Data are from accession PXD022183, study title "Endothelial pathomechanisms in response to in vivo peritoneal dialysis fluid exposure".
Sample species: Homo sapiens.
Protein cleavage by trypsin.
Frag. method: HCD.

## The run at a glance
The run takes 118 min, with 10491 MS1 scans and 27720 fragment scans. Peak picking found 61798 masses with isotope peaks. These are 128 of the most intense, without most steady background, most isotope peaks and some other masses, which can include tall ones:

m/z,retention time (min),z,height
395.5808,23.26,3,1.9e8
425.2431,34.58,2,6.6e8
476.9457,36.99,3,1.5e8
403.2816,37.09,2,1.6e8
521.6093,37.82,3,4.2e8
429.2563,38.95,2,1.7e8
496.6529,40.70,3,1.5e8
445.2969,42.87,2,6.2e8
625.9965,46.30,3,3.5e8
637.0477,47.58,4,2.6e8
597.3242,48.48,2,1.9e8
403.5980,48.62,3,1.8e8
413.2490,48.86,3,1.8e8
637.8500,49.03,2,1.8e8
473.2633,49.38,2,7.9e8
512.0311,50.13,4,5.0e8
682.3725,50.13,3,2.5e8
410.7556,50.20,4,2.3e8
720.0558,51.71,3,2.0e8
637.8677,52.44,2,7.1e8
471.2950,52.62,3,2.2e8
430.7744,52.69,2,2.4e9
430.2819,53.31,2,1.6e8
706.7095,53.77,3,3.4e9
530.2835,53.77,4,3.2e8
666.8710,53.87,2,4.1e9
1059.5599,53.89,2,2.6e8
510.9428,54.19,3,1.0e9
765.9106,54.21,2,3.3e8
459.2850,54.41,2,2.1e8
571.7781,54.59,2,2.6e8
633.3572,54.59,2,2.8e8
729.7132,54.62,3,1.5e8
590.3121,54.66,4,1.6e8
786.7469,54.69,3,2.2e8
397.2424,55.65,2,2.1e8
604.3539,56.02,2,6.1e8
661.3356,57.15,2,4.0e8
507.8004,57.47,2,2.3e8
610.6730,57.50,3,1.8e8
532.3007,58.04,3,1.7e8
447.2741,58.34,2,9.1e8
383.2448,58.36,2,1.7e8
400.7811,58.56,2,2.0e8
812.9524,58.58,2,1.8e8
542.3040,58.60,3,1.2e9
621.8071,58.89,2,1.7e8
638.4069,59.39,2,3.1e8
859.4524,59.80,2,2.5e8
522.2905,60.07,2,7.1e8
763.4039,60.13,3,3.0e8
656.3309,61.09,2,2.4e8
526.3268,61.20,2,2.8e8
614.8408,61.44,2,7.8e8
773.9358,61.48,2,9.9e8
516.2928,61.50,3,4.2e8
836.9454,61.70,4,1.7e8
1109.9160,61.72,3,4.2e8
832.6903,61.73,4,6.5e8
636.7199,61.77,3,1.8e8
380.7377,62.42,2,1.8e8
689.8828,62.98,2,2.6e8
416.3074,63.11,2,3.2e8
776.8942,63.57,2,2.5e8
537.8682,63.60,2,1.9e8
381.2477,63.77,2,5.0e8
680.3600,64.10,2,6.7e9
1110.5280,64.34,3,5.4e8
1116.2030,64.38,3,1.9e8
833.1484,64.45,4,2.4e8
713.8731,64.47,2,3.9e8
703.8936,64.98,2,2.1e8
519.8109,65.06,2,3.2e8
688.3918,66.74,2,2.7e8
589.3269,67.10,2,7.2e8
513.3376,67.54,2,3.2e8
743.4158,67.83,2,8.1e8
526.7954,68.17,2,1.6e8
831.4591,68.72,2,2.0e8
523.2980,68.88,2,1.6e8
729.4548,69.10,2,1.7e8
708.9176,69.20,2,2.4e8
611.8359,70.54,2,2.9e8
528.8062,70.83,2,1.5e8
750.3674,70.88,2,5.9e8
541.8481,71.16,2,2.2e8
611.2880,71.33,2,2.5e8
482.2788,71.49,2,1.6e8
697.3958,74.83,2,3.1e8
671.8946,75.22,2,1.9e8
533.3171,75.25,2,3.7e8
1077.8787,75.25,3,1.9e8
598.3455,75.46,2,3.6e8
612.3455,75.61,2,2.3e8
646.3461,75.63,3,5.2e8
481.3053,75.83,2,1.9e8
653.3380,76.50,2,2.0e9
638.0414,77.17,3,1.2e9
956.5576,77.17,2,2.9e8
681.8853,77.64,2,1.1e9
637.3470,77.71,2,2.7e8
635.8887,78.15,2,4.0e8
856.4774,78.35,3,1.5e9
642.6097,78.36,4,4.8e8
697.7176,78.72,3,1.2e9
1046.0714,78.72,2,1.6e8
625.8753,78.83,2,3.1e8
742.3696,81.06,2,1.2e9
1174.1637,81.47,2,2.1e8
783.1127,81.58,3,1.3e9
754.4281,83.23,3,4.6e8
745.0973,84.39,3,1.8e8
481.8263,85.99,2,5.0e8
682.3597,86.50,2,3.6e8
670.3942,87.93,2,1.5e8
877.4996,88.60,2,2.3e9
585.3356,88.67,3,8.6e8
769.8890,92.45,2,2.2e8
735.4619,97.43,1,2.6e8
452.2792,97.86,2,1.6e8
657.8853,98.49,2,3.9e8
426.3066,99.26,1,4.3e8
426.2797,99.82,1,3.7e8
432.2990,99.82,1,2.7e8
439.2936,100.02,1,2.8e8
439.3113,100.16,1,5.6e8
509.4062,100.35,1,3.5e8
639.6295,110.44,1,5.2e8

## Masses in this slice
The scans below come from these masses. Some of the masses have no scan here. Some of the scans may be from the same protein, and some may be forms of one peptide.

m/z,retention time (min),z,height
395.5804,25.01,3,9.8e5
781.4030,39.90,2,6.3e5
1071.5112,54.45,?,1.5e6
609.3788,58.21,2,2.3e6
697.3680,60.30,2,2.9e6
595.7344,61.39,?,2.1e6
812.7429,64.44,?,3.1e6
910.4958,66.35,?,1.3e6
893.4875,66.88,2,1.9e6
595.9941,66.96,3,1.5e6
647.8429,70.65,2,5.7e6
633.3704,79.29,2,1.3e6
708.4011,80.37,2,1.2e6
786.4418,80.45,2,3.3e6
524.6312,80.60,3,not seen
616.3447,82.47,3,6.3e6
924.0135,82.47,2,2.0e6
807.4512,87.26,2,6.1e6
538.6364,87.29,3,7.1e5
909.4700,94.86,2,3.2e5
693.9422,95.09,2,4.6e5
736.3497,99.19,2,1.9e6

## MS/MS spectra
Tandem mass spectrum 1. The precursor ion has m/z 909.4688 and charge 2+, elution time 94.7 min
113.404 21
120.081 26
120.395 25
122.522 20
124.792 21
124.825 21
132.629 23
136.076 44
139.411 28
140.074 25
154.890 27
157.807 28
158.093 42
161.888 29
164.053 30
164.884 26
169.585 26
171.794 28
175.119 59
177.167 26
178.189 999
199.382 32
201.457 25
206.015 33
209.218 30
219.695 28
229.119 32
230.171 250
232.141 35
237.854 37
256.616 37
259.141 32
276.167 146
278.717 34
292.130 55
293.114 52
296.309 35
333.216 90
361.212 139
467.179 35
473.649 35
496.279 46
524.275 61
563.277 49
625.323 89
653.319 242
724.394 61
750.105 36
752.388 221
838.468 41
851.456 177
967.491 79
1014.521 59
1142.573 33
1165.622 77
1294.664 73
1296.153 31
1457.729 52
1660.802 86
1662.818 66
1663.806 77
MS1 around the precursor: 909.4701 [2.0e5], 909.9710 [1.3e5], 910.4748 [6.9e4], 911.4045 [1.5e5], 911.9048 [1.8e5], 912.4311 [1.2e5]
Peptide call: [TMT6plex]-MYEVVYQIGTETR (99%)
Protein: Prenylcysteine oxidase 1 (PCYOX1, Q9UHG3)
Peak identities: y1 175.119, y2 276.167, y5 563.277, y8 967.491, y10 1165.622, y11 1294.664, y12 1457.729, b1 361.212, b2 524.275, b3 653.319, b4 752.388, b5 851.456, b6 1014.521, b7 1142.573, y1-17 158.093, y2-17 259.141, a1 333.216, a2 496.279, a3 625.323, a4 724.394, EV internal 229.119, YQ internal 292.130, YE internal 293.114, imm Y 136.076, intact tag 230.171

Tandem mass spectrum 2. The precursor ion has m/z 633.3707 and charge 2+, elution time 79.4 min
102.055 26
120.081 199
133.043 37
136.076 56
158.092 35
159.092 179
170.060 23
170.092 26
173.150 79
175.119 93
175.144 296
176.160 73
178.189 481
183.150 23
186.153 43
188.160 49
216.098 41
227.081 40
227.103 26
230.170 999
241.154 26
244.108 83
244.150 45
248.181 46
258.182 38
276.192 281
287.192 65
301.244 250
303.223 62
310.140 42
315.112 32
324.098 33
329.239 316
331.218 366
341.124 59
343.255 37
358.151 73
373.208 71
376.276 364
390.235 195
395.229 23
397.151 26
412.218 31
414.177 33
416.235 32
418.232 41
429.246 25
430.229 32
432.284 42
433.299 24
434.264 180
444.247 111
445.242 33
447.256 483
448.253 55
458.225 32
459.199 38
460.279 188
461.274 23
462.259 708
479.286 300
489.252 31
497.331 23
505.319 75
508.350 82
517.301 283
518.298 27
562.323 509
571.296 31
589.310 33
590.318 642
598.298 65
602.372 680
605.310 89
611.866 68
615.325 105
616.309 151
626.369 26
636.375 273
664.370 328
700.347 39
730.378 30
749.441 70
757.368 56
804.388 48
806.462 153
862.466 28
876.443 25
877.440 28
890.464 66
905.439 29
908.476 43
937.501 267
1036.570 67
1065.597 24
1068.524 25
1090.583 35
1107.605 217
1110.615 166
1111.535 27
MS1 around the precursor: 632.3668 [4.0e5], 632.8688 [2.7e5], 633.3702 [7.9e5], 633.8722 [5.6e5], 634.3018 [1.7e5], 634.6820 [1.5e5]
Peptide call: [TMT6plex]-VMGFPEK[TMT6plex] (99%)
Protein: Intermembrane lipid transfer protein VPS13C (VPS13C, Q709C8)
Peak identities: y1 376.276, y2 505.319, y3 602.372, y4 749.441, y5 806.462, y6 937.501, b1 329.239, b2 460.279, b3 517.301, b4 664.370, b6 890.464, a1 301.244, a2 432.284, a4 636.375, a6 862.466, imm E 102.055, imm F 120.081, intact tag 230.170

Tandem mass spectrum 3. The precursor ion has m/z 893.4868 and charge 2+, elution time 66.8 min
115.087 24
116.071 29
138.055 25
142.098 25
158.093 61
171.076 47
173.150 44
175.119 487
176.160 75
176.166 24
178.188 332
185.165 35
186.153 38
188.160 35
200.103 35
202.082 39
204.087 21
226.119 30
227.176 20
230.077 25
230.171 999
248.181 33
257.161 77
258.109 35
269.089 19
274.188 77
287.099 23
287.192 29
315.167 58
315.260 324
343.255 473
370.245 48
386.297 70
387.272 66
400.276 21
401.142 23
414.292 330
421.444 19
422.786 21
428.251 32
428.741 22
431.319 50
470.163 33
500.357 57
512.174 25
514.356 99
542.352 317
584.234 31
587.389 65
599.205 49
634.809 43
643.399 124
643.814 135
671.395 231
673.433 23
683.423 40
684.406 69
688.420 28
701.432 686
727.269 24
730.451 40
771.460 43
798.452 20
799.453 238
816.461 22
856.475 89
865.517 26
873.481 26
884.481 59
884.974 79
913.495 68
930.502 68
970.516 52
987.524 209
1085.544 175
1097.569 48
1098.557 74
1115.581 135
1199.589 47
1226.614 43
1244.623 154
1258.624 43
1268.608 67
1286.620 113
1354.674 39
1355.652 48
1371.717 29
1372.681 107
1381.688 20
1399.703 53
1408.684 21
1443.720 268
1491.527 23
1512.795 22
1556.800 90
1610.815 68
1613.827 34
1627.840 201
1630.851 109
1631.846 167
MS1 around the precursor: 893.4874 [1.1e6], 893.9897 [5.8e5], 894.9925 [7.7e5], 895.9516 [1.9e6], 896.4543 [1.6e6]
Peptide call: [TMT6plex]-LAQEQGGGDNSLLVR (99%)
Protein: Vacuolar protein sorting-associated protein 51 homolog (VPS51, Q9UID3)
Peak identities: y1 175.119, y2 274.188, y3 387.272, y4 500.357, y5 587.389, y6 701.432, y7 816.461, y8 873.481, y9 930.502, y10 987.524, y11 1115.581, y12 1244.623, y13 1372.681, y14 1443.720, b1 343.255, b2 414.292, b3 542.352, b4 671.395, b5 799.453, b6 856.475, b7 913.495, b8 970.516, b9 1085.544, b10 1199.589, b11 1286.620, b12 1399.703, b13 1512.795, y1-17 158.093, y2-17 257.161, y3-17 370.245, y6-18 683.423, y6-17 684.406, y7-18 798.452, y11-18 1097.569, y11-17 1098.557, y12-18 1226.614, y13-18 1354.674, y13-17 1355.652, b11-18 1268.608, b12-18 1381.688, a1 315.260, a2 386.297, a3 514.356, a4 643.399, a5 771.460, a11 1258.624, a12 1371.717, parent-18(2+) 884.481, parent-17(2+) 884.974, AQ internal 200.103, NS internal 202.082, LL internal 227.176, DN internal 230.077, QE internal 258.109, GDN internal 287.099, NSL internal 315.167, NSLL internal 428.251, intact tag 230.171

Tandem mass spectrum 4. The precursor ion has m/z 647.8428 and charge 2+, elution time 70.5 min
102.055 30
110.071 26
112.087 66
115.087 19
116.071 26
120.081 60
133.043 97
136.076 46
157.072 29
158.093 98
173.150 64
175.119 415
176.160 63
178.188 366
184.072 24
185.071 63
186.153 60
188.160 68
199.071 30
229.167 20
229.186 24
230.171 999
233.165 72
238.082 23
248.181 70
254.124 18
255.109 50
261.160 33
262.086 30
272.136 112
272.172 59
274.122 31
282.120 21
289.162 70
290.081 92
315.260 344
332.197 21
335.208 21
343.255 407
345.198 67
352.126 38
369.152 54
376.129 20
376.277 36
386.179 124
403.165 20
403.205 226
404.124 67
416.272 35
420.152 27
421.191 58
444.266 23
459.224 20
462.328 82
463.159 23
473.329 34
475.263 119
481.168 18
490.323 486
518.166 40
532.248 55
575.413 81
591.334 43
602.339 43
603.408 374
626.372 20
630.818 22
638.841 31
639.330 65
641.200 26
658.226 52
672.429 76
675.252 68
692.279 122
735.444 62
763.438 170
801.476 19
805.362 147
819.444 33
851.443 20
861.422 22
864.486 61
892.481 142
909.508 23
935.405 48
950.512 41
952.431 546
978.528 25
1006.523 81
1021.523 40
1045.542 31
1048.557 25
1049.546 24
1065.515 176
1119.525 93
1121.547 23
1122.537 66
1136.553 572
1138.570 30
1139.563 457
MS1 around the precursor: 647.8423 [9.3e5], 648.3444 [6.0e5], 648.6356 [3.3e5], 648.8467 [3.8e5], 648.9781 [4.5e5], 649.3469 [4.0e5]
Peptide call: [TMT6plex]-IFIC[Carbamidomethyl]ENNR (99%)
Protein: Pyruvate dehydrogenase E1 component subunit alpha, somatic form, mitochondrial (PDHA1, P08559)
Peak identities: y1 175.119, y2 289.162, y3 403.205, y4 532.248, y5 692.279, y6 805.362, y7 952.431, b1 343.255, b2 490.323, b3 603.408, b4 763.438, b5 892.481, b6 1006.523, y1-17 158.093, y2-17 272.136, y3-17 386.179, y5-17 675.252, y7-17 935.405, a1 315.260, a2 462.328, a3 575.413, a4 735.444, a5 864.486, a6 978.528, parent-18(2+) 638.841, parent-17(2+) 639.330, FI-28 internal 233.165, FI internal 261.160, C[Carbamidomethyl]E-28 internal 262.086, IC[Carbamidomethyl] internal 274.122, C[Carbamidomethyl]E internal 290.081, IC[Carbamidomethyl]E internal 403.165, C[Carbamidomethyl]EN internal 404.124, FIC[Carbamidomethyl] internal 421.191, C[Carbamidomethyl]ENN internal 518.166, imm E 102.055, imm R-17 112.087, imm F 120.081, imm C(cam) 133.043, intact tag 230.171

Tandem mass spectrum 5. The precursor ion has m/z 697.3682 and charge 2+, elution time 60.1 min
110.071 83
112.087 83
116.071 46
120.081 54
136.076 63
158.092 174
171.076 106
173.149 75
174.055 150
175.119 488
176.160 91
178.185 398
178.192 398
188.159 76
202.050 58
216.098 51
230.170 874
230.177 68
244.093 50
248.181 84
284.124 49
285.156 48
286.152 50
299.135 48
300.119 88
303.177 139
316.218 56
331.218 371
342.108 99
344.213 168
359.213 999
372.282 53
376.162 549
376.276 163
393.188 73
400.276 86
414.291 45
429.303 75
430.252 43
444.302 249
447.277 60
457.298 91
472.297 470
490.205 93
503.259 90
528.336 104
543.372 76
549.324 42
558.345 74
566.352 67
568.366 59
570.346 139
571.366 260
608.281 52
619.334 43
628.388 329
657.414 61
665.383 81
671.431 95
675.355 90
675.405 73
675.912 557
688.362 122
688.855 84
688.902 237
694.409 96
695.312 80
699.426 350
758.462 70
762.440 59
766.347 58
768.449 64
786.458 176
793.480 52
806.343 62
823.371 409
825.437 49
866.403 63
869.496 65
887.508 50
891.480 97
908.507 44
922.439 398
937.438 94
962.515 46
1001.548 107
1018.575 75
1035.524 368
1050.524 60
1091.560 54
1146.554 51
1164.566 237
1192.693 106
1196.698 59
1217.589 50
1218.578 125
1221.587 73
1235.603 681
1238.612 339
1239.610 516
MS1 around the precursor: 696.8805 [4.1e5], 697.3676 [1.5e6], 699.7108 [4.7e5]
Peptide call: [TMT6plex]-EIVGASTNW[Dioxidation]R (90%)
Protein: Acyl-coenzyme A thioesterase 9, mitochondrial (ACOT9, Q9Y305)
Peak identities: y1 175.119, y2 393.188, y4 608.281, y5 695.312, y6 766.347, y7 823.371, y8 922.439, y9 1035.524, b1 359.213, b2 472.297, b3 571.366, b4 628.388, b5 699.426, b6 786.458, b7 887.508, b8 1001.548, y1-17 158.092, y2-17 376.162, y3-17 490.205, y7-17 806.343, b6-18 768.449, b7-18 869.496, a1 331.218, a2 444.302, a3 543.372, a5 671.431, a6 758.462, parent-18(2+) 688.362, parent-17(2+) 688.855, TN internal 216.098, imm R-17 112.087, intact tag 230.170

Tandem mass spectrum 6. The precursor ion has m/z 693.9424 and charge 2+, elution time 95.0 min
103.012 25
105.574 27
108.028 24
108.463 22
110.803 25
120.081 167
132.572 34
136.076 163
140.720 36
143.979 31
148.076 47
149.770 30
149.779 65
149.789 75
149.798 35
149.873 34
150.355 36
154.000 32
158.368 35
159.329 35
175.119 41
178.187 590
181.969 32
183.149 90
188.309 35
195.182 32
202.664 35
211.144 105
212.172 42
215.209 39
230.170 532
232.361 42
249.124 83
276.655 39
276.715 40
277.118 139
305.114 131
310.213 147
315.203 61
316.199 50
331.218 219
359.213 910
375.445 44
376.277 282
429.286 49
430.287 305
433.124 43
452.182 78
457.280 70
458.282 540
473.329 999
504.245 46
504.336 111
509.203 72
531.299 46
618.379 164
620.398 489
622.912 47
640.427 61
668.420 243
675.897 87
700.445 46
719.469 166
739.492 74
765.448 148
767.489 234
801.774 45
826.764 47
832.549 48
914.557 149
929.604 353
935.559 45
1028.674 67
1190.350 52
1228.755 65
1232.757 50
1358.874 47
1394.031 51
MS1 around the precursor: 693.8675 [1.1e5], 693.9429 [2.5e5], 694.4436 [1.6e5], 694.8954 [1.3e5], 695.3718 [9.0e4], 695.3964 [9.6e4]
Peptide call: [TMT6plex]-EVPLVFPK[TMT6plex] (99%)
Protein: Acyl-coenzyme A thioesterase 9, mitochondrial (ACOT9, Q9Y305)
Peak identities: y1 376.277, y2 473.329, y3 620.398, y4 719.469, y5 832.549, y6 929.604, y7 1028.674, b1 359.213, b2 458.282, b4 668.420, b5 767.489, b6 914.557, a1 331.218, a2 430.287, a4 640.427, a5 739.492, PL-28 internal 183.149, PL internal 211.144, VPL internal 310.213, PLVF internal 457.280, imm F 120.081, intact tag 230.170

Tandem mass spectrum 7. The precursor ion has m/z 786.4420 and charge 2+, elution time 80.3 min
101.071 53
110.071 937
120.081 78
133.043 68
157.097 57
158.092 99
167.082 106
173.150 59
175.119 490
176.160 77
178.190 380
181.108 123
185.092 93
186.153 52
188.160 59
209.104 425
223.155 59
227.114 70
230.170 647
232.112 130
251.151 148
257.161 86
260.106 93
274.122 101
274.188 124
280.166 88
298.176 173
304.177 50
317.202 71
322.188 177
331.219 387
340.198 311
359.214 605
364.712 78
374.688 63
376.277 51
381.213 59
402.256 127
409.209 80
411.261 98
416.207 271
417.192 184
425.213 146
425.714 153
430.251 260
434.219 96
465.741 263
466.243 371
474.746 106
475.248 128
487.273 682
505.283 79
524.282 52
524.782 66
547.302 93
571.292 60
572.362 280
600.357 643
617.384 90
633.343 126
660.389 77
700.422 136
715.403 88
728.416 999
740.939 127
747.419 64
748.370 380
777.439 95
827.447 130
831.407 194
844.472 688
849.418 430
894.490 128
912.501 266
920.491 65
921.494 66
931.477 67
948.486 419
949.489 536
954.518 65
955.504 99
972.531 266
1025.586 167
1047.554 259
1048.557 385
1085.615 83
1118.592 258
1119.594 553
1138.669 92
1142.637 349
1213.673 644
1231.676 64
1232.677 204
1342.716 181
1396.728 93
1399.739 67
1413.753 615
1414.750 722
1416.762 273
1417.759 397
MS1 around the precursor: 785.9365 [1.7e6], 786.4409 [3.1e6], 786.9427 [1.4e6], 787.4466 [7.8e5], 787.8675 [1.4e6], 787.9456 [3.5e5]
Peptide call: [TMT6plex]-EAGIQPSLLC[Carbamidomethyl]VR (99%)
Protein: Melanotransferrin (MELTF, P08582)
Peak identities: y1 175.119, y2 274.188, y3 434.219, y4 547.302, y5 660.389, y6 747.419, y7 844.472, y8 972.531, y9 1085.615, y10 1142.637, y11 1213.673, b1 359.214, b2 430.251, b3 487.273, b4 600.357, b5 728.416, b7 912.501, b8 1025.586, b9 1138.669, y1-17 158.092, y2-17 257.161, y3-18 416.207, y3-17 417.192, y7-17 827.447, y8-18 954.518, y8-17 955.504, b7-18 894.490, a1 331.219, a2 402.256, a4 572.362, a5 700.422, parent-18(2+) 777.439, PSL-18 internal 280.166, PSL internal 298.176, PSLL internal 411.261, PSLLC[Carbamidomethyl] internal 571.292, imm Q 101.071, imm C(cam) 133.043, intact tag 230.170

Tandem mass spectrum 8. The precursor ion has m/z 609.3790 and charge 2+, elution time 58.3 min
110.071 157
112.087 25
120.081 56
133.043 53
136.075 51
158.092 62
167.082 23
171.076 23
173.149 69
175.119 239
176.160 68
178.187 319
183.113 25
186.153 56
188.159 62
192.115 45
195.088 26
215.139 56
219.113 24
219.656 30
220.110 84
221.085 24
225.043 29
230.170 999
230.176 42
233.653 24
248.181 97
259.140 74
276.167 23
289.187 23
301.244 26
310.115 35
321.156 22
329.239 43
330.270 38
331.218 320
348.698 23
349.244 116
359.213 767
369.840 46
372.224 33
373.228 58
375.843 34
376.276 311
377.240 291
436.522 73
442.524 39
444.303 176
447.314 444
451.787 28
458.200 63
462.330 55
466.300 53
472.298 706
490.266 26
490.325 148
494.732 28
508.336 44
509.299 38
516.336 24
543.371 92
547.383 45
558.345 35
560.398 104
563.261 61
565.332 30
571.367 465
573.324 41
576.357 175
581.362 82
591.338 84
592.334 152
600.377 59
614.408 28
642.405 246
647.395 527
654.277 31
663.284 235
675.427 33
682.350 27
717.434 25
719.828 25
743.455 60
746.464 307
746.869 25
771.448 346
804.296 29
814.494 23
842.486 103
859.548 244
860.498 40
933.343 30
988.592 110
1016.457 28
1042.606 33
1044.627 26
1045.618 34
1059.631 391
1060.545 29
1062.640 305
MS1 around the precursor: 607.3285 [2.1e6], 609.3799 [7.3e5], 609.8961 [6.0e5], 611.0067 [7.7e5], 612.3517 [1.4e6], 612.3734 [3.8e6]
Peptide call: [TMT6plex]-ELVAEAK[TMT6plex] (99%)
Protein: Serine/threonine-protein kinase 10 (STK10, O94804)
Peak identities: y1 376.276, y2 447.314, y3 576.357, y4 647.395, y5 746.464, y6 859.548, b1 359.213, b2 472.298, b3 571.367, b4 642.405, b5 771.448, b6 842.486, y3-18 558.345, a1 331.218, a2 444.303, a3 543.371, a4 614.408, a5 743.455, a6 814.494, parent-18(2+) 600.377, intact tag 230.170

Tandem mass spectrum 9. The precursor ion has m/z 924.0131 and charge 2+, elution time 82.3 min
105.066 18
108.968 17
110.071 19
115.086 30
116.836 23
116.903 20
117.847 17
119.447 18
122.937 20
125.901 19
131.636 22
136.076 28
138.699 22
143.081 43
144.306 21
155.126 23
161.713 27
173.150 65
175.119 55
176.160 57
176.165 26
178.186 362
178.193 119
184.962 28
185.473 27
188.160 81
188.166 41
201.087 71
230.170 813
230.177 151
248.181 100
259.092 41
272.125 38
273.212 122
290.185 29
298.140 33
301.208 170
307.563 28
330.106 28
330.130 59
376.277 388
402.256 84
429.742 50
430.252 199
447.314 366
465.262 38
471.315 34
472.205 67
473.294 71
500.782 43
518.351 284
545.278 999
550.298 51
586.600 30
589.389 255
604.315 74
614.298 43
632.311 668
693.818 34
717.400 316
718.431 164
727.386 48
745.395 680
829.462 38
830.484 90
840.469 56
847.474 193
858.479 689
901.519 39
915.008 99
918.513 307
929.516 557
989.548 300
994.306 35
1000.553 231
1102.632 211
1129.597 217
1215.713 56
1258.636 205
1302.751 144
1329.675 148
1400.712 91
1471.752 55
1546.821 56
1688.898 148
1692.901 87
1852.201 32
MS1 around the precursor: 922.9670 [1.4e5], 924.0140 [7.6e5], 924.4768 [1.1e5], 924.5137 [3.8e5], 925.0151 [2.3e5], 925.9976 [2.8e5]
Peptide call: [TMT6plex]-AEDSLLAAEEAAAK[TMT6plex] (99%)
Protein: Isoform 6 of Tropomyosin alpha-1 chain (TPM1, P09493-6)
Peak identities: y1 376.277, y2 447.314, y3 518.351, y4 589.389, y5 718.431, y6 847.474, y7 918.513, y8 989.548, y9 1102.632, y10 1215.713, y11 1302.751, y13 1546.821, b1 301.208, b2 430.252, b3 545.278, b4 632.311, b5 745.395, b6 858.479, b7 929.516, b8 1000.553, b9 1129.597, b10 1258.636, b11 1329.675, b12 1400.712, b13 1471.752, y6-18 829.462, b4-18 614.298, b5-18 727.386, b6-18 840.469, a1 273.212, a2 402.256, a4 604.315, a5 717.400, a6 830.484, a7 901.519, parent-18(2+) 915.008, AA-28 internal 115.086, AA internal 143.081, AE internal 201.087, EE internal 259.092, AAE internal 272.125, AEE internal 330.130, intact tag 230.170

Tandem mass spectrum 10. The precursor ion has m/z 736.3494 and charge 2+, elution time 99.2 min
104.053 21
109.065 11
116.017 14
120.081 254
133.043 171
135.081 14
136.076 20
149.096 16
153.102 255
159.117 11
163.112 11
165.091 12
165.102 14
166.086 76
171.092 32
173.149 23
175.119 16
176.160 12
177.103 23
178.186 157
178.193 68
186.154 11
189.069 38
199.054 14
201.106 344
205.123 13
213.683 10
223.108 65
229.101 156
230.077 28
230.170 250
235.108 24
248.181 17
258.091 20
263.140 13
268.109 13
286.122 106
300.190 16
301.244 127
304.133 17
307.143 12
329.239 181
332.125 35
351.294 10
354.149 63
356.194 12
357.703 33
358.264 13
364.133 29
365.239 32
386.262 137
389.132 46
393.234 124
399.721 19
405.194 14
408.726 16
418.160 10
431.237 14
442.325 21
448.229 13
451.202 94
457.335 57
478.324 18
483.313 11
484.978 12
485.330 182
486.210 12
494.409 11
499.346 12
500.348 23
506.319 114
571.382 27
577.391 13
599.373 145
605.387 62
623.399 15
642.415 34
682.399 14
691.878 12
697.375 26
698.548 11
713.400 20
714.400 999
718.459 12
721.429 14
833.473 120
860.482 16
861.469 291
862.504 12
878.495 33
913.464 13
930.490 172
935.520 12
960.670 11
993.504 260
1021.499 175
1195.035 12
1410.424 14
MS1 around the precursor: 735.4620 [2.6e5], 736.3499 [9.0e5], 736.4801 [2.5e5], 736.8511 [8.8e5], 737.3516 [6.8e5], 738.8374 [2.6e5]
Peptide call: [TMT6plex]-VGVNDFC[Carbamidomethyl]PMGF (99%)
Protein: Biglycan (BGN, P21810)
Peak identities: y1 166.086, y2 223.108, y3 354.149, y4 451.202, b1 329.239, b2 386.262, b3 485.330, b4 599.373, b5 714.400, b6 861.469, b7 1021.499, b5-17 697.375, a1 301.244, a2 358.264, a3 457.335, a4 571.382, a6 833.473, a7 993.504, MG internal 189.069, PM-28 internal 201.106, PM internal 229.101, ND internal 230.077, C[Carbamidomethyl]P internal 258.091, PMG internal 286.122, C[Carbamidomethyl]PM internal 389.132, imm M 104.053, imm F 120.081, imm C(cam) 133.043, intact tag 230.170

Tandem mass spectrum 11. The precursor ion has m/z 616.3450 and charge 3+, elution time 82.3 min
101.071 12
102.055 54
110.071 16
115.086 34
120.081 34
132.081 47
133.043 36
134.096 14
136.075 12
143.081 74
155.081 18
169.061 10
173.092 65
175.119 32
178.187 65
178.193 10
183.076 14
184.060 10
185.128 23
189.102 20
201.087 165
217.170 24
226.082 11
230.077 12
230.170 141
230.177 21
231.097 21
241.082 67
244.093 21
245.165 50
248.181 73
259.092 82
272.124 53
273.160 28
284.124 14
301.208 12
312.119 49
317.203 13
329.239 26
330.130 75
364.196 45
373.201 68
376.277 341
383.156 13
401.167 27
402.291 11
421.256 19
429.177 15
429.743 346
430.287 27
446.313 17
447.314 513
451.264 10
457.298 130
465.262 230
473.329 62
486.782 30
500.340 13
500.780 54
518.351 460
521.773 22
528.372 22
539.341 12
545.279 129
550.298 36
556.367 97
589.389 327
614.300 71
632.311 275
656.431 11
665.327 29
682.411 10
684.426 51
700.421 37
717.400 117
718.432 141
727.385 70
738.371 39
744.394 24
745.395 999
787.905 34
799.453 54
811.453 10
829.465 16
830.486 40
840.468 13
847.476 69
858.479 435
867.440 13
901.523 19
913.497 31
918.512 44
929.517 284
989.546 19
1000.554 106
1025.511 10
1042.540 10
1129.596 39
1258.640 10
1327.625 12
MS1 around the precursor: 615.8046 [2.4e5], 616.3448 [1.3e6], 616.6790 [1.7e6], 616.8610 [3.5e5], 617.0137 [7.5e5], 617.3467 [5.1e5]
Same neutral mass as scan 9, at another charge and at about the same time. Shared peaks include that scan's y1, y2, y3, y4, y5, y6, y7 and y8.
Peptide call: [TMT6plex]-AEDSLLAAEEAAAK[TMT6plex] (99%)
Protein: Isoform 6 of Tropomyosin alpha-1 chain (TPM1, P09493-6)
Peak identities: y1 376.277, y2 447.314, y3 518.351, y4 589.389, y5 718.432, y6 847.476, y7 918.512, y8 989.546, b1 301.208, b3 545.279, b4 632.311, b5 745.395, b6 858.479, b7 929.517, b8 1000.554, b9 1129.596, b10 1258.640, y2-17 430.287, y3-18 500.340, y5-18 700.421, y6-18 829.465, b4-18 614.300, b5-18 727.385, b6-18 840.468, a5 717.400, a6 830.486, a7 901.523, AA-28 internal 115.086, AA internal 143.081, AE-28 internal 173.092, AE-18 internal 183.076, LA internal 185.128, AE internal 201.087, EE-28 internal 231.097, EE-18 internal 241.082, EE internal 259.092, AAE internal 272.124, AEE-18 internal 312.119, AEE internal 330.130, AAEE internal 401.167, imm E 102.055, intact tag 230.170

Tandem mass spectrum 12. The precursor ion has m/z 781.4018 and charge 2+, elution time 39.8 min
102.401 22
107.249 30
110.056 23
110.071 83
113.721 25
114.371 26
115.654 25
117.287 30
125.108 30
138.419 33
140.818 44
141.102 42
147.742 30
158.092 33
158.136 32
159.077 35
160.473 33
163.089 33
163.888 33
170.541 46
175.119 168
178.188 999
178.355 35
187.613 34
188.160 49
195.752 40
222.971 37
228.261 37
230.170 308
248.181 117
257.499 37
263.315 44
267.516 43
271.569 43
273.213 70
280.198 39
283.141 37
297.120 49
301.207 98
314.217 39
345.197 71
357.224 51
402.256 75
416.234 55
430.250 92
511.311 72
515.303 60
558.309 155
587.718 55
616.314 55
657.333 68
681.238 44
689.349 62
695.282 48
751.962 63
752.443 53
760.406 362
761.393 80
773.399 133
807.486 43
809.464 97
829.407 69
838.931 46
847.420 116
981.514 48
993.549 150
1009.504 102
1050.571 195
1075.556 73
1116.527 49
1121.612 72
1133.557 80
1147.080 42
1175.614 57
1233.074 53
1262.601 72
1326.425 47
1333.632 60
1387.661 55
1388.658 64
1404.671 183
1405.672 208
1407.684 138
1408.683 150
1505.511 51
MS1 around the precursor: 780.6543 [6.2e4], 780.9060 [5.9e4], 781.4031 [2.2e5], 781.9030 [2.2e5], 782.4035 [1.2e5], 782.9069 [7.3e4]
Peptide call: [TMT6plex]-AEQMASVQNAQR (80%)
Protein: Tight junction protein 2 (TJP2, Q9UDY2), if the peptide is right
Peak identities: y1 175.119, y5 616.314, b1 301.207, b2 430.250, b3 558.309, b4 689.349, b6 847.420, y1-17 158.092, b6-18 829.407, a1 273.213, a2 402.256, intact tag 230.170

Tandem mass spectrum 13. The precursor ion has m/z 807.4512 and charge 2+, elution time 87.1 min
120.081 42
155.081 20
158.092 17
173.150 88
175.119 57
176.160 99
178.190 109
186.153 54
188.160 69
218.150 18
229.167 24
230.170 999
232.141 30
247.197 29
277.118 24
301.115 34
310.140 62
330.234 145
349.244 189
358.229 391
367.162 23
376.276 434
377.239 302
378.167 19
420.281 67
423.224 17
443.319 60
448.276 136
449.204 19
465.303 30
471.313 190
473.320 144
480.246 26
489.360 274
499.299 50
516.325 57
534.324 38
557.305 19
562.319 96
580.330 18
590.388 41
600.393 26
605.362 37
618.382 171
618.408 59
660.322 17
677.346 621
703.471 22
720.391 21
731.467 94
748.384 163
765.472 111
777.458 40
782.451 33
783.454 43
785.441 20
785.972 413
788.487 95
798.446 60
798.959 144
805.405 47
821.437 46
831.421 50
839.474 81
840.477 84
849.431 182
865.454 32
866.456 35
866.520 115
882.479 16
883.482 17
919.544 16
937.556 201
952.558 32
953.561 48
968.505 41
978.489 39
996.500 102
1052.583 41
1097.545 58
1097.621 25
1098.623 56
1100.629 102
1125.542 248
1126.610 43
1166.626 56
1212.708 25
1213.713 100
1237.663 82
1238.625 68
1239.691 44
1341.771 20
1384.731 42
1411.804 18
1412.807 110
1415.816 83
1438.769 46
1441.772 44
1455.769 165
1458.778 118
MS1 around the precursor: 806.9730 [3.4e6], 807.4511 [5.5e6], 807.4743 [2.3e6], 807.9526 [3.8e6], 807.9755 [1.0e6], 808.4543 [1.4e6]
Peptide call: [TMT6plex]-FANDATFEIK[TMT6plex] (99%)
Protein: Pyruvate dehydrogenase E1 component subunit alpha, somatic form, mitochondrial (PDHA1, P08559)
Peak identities: y1 376.276, y2 489.360, y3 618.408, y4 765.472, y5 866.520, y6 937.556, y7 1052.583, y8 1166.626, y9 1237.663, b1 377.239, b2 448.276, b3 562.319, b4 677.346, b5 748.384, b6 849.431, b7 996.500, b8 1125.542, b9 1238.625, y3-18 600.393, y6-18 919.544, b4-17 660.322, b6-18 831.421, b7-18 978.489, a1 349.244, a2 420.281, a3 534.324, a5 720.391, a6 821.437, a7 968.505, a8 1097.545, parent-18(2+) 798.446, FE internal 277.118, AND internal 301.115, TFE internal 378.167, ATFE internal 449.204, imm F 120.081, intact tag 230.170

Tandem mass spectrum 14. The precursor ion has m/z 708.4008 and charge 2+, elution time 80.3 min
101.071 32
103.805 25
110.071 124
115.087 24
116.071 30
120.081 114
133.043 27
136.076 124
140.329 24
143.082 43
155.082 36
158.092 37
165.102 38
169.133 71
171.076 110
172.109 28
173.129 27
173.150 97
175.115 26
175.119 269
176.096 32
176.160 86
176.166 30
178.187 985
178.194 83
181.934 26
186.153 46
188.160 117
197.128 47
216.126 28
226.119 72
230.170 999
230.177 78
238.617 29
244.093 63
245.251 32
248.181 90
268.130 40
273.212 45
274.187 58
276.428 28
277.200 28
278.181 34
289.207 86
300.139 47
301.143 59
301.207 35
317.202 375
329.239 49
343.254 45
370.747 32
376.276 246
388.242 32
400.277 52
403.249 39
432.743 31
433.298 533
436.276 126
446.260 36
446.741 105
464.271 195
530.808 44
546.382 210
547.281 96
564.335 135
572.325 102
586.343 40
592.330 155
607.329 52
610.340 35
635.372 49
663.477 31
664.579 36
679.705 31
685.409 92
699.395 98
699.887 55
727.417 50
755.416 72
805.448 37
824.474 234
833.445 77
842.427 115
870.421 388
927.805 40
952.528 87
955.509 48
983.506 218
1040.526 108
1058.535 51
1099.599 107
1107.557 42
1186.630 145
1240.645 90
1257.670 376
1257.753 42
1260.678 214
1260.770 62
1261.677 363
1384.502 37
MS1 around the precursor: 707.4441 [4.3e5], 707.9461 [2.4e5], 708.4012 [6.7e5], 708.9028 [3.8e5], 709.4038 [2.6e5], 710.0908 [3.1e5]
Peptide call: [TMT6plex]-SFQDYLGK[TMT6plex] (99%)
Protein: Guanine nucleotide-binding protein-like 1 (GNL1, P36915)
Peak identities: y1 376.276, y2 433.298, y3 546.382, y5 824.474, y6 952.528, y7 1099.599, b1 317.202, b2 464.271, b3 592.330, b5 870.421, b6 983.506, b7 1040.526, b2-18 446.260, a1 289.207, a2 436.276, a3 564.335, a5 842.427, a6 955.509, parent-18(2+) 699.395, parent-17(2+) 699.887, imm Q 101.071, imm F 120.081, imm Y 136.076, intact tag 230.170

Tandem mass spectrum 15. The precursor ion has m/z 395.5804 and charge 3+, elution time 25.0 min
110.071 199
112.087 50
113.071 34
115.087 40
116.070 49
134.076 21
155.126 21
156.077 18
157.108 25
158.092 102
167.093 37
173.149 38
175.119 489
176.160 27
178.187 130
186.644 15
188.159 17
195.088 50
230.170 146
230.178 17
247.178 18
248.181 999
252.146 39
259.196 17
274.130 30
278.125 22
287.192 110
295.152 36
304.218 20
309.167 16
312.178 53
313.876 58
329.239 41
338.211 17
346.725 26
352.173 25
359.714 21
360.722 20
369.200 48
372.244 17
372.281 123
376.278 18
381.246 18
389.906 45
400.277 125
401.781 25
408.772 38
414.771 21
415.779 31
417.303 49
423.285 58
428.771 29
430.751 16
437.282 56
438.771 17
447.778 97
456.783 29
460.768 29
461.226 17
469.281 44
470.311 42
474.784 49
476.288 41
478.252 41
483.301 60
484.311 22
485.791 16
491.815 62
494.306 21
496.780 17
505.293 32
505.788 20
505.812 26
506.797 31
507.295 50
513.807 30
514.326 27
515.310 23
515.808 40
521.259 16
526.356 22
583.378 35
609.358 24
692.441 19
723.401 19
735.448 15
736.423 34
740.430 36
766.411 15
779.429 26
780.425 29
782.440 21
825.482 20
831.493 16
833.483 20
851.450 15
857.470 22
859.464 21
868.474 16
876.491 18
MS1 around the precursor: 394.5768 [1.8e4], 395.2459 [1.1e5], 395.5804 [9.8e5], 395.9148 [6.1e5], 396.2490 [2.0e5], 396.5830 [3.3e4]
Peptide call: unidentified

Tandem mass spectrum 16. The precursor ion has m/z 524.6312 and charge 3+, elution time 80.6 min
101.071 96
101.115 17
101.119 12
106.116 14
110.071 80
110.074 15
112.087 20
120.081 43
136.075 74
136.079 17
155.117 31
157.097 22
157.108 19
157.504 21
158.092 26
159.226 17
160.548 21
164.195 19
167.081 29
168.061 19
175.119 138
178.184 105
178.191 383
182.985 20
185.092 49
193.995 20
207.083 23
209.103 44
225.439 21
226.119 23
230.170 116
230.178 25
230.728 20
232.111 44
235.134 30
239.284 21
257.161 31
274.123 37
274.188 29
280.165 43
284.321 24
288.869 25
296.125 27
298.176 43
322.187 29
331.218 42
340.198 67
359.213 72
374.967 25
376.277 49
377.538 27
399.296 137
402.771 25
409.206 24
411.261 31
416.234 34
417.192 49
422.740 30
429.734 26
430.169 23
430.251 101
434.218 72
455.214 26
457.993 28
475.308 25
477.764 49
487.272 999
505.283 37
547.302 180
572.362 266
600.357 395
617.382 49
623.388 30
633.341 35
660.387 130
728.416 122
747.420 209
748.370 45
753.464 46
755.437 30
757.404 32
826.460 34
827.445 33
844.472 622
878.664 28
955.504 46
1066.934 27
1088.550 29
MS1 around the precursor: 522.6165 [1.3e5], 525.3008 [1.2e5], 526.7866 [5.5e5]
The same neutral mass as scan 7, at another charge and at about the same time. The peaks in common include that scan's b5, y1, y2, y3, y4, y5, y6 and y7.
Peptide call: [TMT6plex]-EAGIQPSLLC[Carbamidomethyl]VR (99%)
Protein: Melanotransferrin (MELTF, P08582)
Peak identities: y1 175.119, y2 274.188, y3 434.218, y4 547.302, y5 660.387, y6 747.420, y7 844.472, y7(2+) 422.740, b1 359.213, b2 430.251, b3 487.272, b4 600.357, b5 728.416, y1-18 157.108, y1-17 158.092, y2-17 257.161, y3-17 417.192, y5-17(2+) 322.187, y7-18 826.460, y7-17 827.445, y8-17 955.504, y8-18(2+) 477.764, a1 331.218, a4 572.362, PS-28 internal 157.097, PS-18 internal 167.081, PS internal 185.092, QP internal 226.119, LC[Carbamidomethyl] internal 274.123, PSL-18 internal 280.165, PSL internal 298.176, PSLL internal 411.261, imm Q 101.071, imm R-17 112.087, intact tag 230.170

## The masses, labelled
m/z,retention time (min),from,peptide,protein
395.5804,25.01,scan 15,not assigned,-
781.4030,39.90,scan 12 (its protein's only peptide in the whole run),[TMT6plex]-AEQMASVQNAQR (uncertain),"TJP2, if the peptide is right (rests on one peptide)"
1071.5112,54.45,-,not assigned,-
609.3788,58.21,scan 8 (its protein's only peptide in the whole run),[TMT6plex]-ELVAEAK[TMT6plex],STK10 (rests on one peptide)
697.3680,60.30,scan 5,[TMT6plex]-EIVGASTNW[Dioxidation]R,ACOT9
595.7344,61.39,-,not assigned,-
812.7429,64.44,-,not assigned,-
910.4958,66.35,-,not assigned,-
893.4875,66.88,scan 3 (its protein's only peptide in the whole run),[TMT6plex]-LAQEQGGGDNSLLVR,VPS51 (rests on one peptide)
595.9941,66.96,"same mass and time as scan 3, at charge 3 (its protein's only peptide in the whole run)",[TMT6plex]-LAQEQGGGDNSLLVR,VPS51 (rests on one peptide)
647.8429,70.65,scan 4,[TMT6plex]-IFIC[Carbamidomethyl]ENNR,PDHA1
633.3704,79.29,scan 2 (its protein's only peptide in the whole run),[TMT6plex]-VMGFPEK[TMT6plex],VPS13C (rests on one peptide)
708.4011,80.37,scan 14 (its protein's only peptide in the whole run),[TMT6plex]-SFQDYLGK[TMT6plex],GNL1 (rests on one peptide)
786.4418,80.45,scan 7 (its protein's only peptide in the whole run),[TMT6plex]-EAGIQPSLLC[Carbamidomethyl]VR,MELTF (rests on one peptide)
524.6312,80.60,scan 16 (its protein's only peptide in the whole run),[TMT6plex]-EAGIQPSLLC[Carbamidomethyl]VR,MELTF (rests on one peptide)
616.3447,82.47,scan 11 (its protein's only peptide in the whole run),[TMT6plex]-AEDSLLAAEEAAAK[TMT6plex],TPM1 (rests on one peptide)
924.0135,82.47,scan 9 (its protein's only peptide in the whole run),[TMT6plex]-AEDSLLAAEEAAAK[TMT6plex],TPM1 (rests on one peptide)
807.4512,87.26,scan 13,[TMT6plex]-FANDATFEIK[TMT6plex],PDHA1
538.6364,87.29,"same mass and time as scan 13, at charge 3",[TMT6plex]-FANDATFEIK[TMT6plex],PDHA1
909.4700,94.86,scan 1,[TMT6plex]-MYEVVYQIGTETR,PCYOX1
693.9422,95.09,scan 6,[TMT6plex]-EVPLVFPK[TMT6plex],ACOT9
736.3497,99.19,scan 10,[TMT6plex]-VGVNDFC[Carbamidomethyl]PMGF,BGN

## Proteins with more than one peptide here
- Scans 4 and 13: 2 peptides of Pyruvate dehydrogenase E1 component subunit alpha, somatic form, mitochondrial (PDHA1, P08559). These scans cover residues 30-39 and 219-226 of its 390 residues.
- Scans 5 and 6: 2 peptides of Acyl-coenzyme A thioesterase 9, mitochondrial (ACOT9, Q9Y305). These scans cover residues 46-55 and 400-407 of its 439 residues.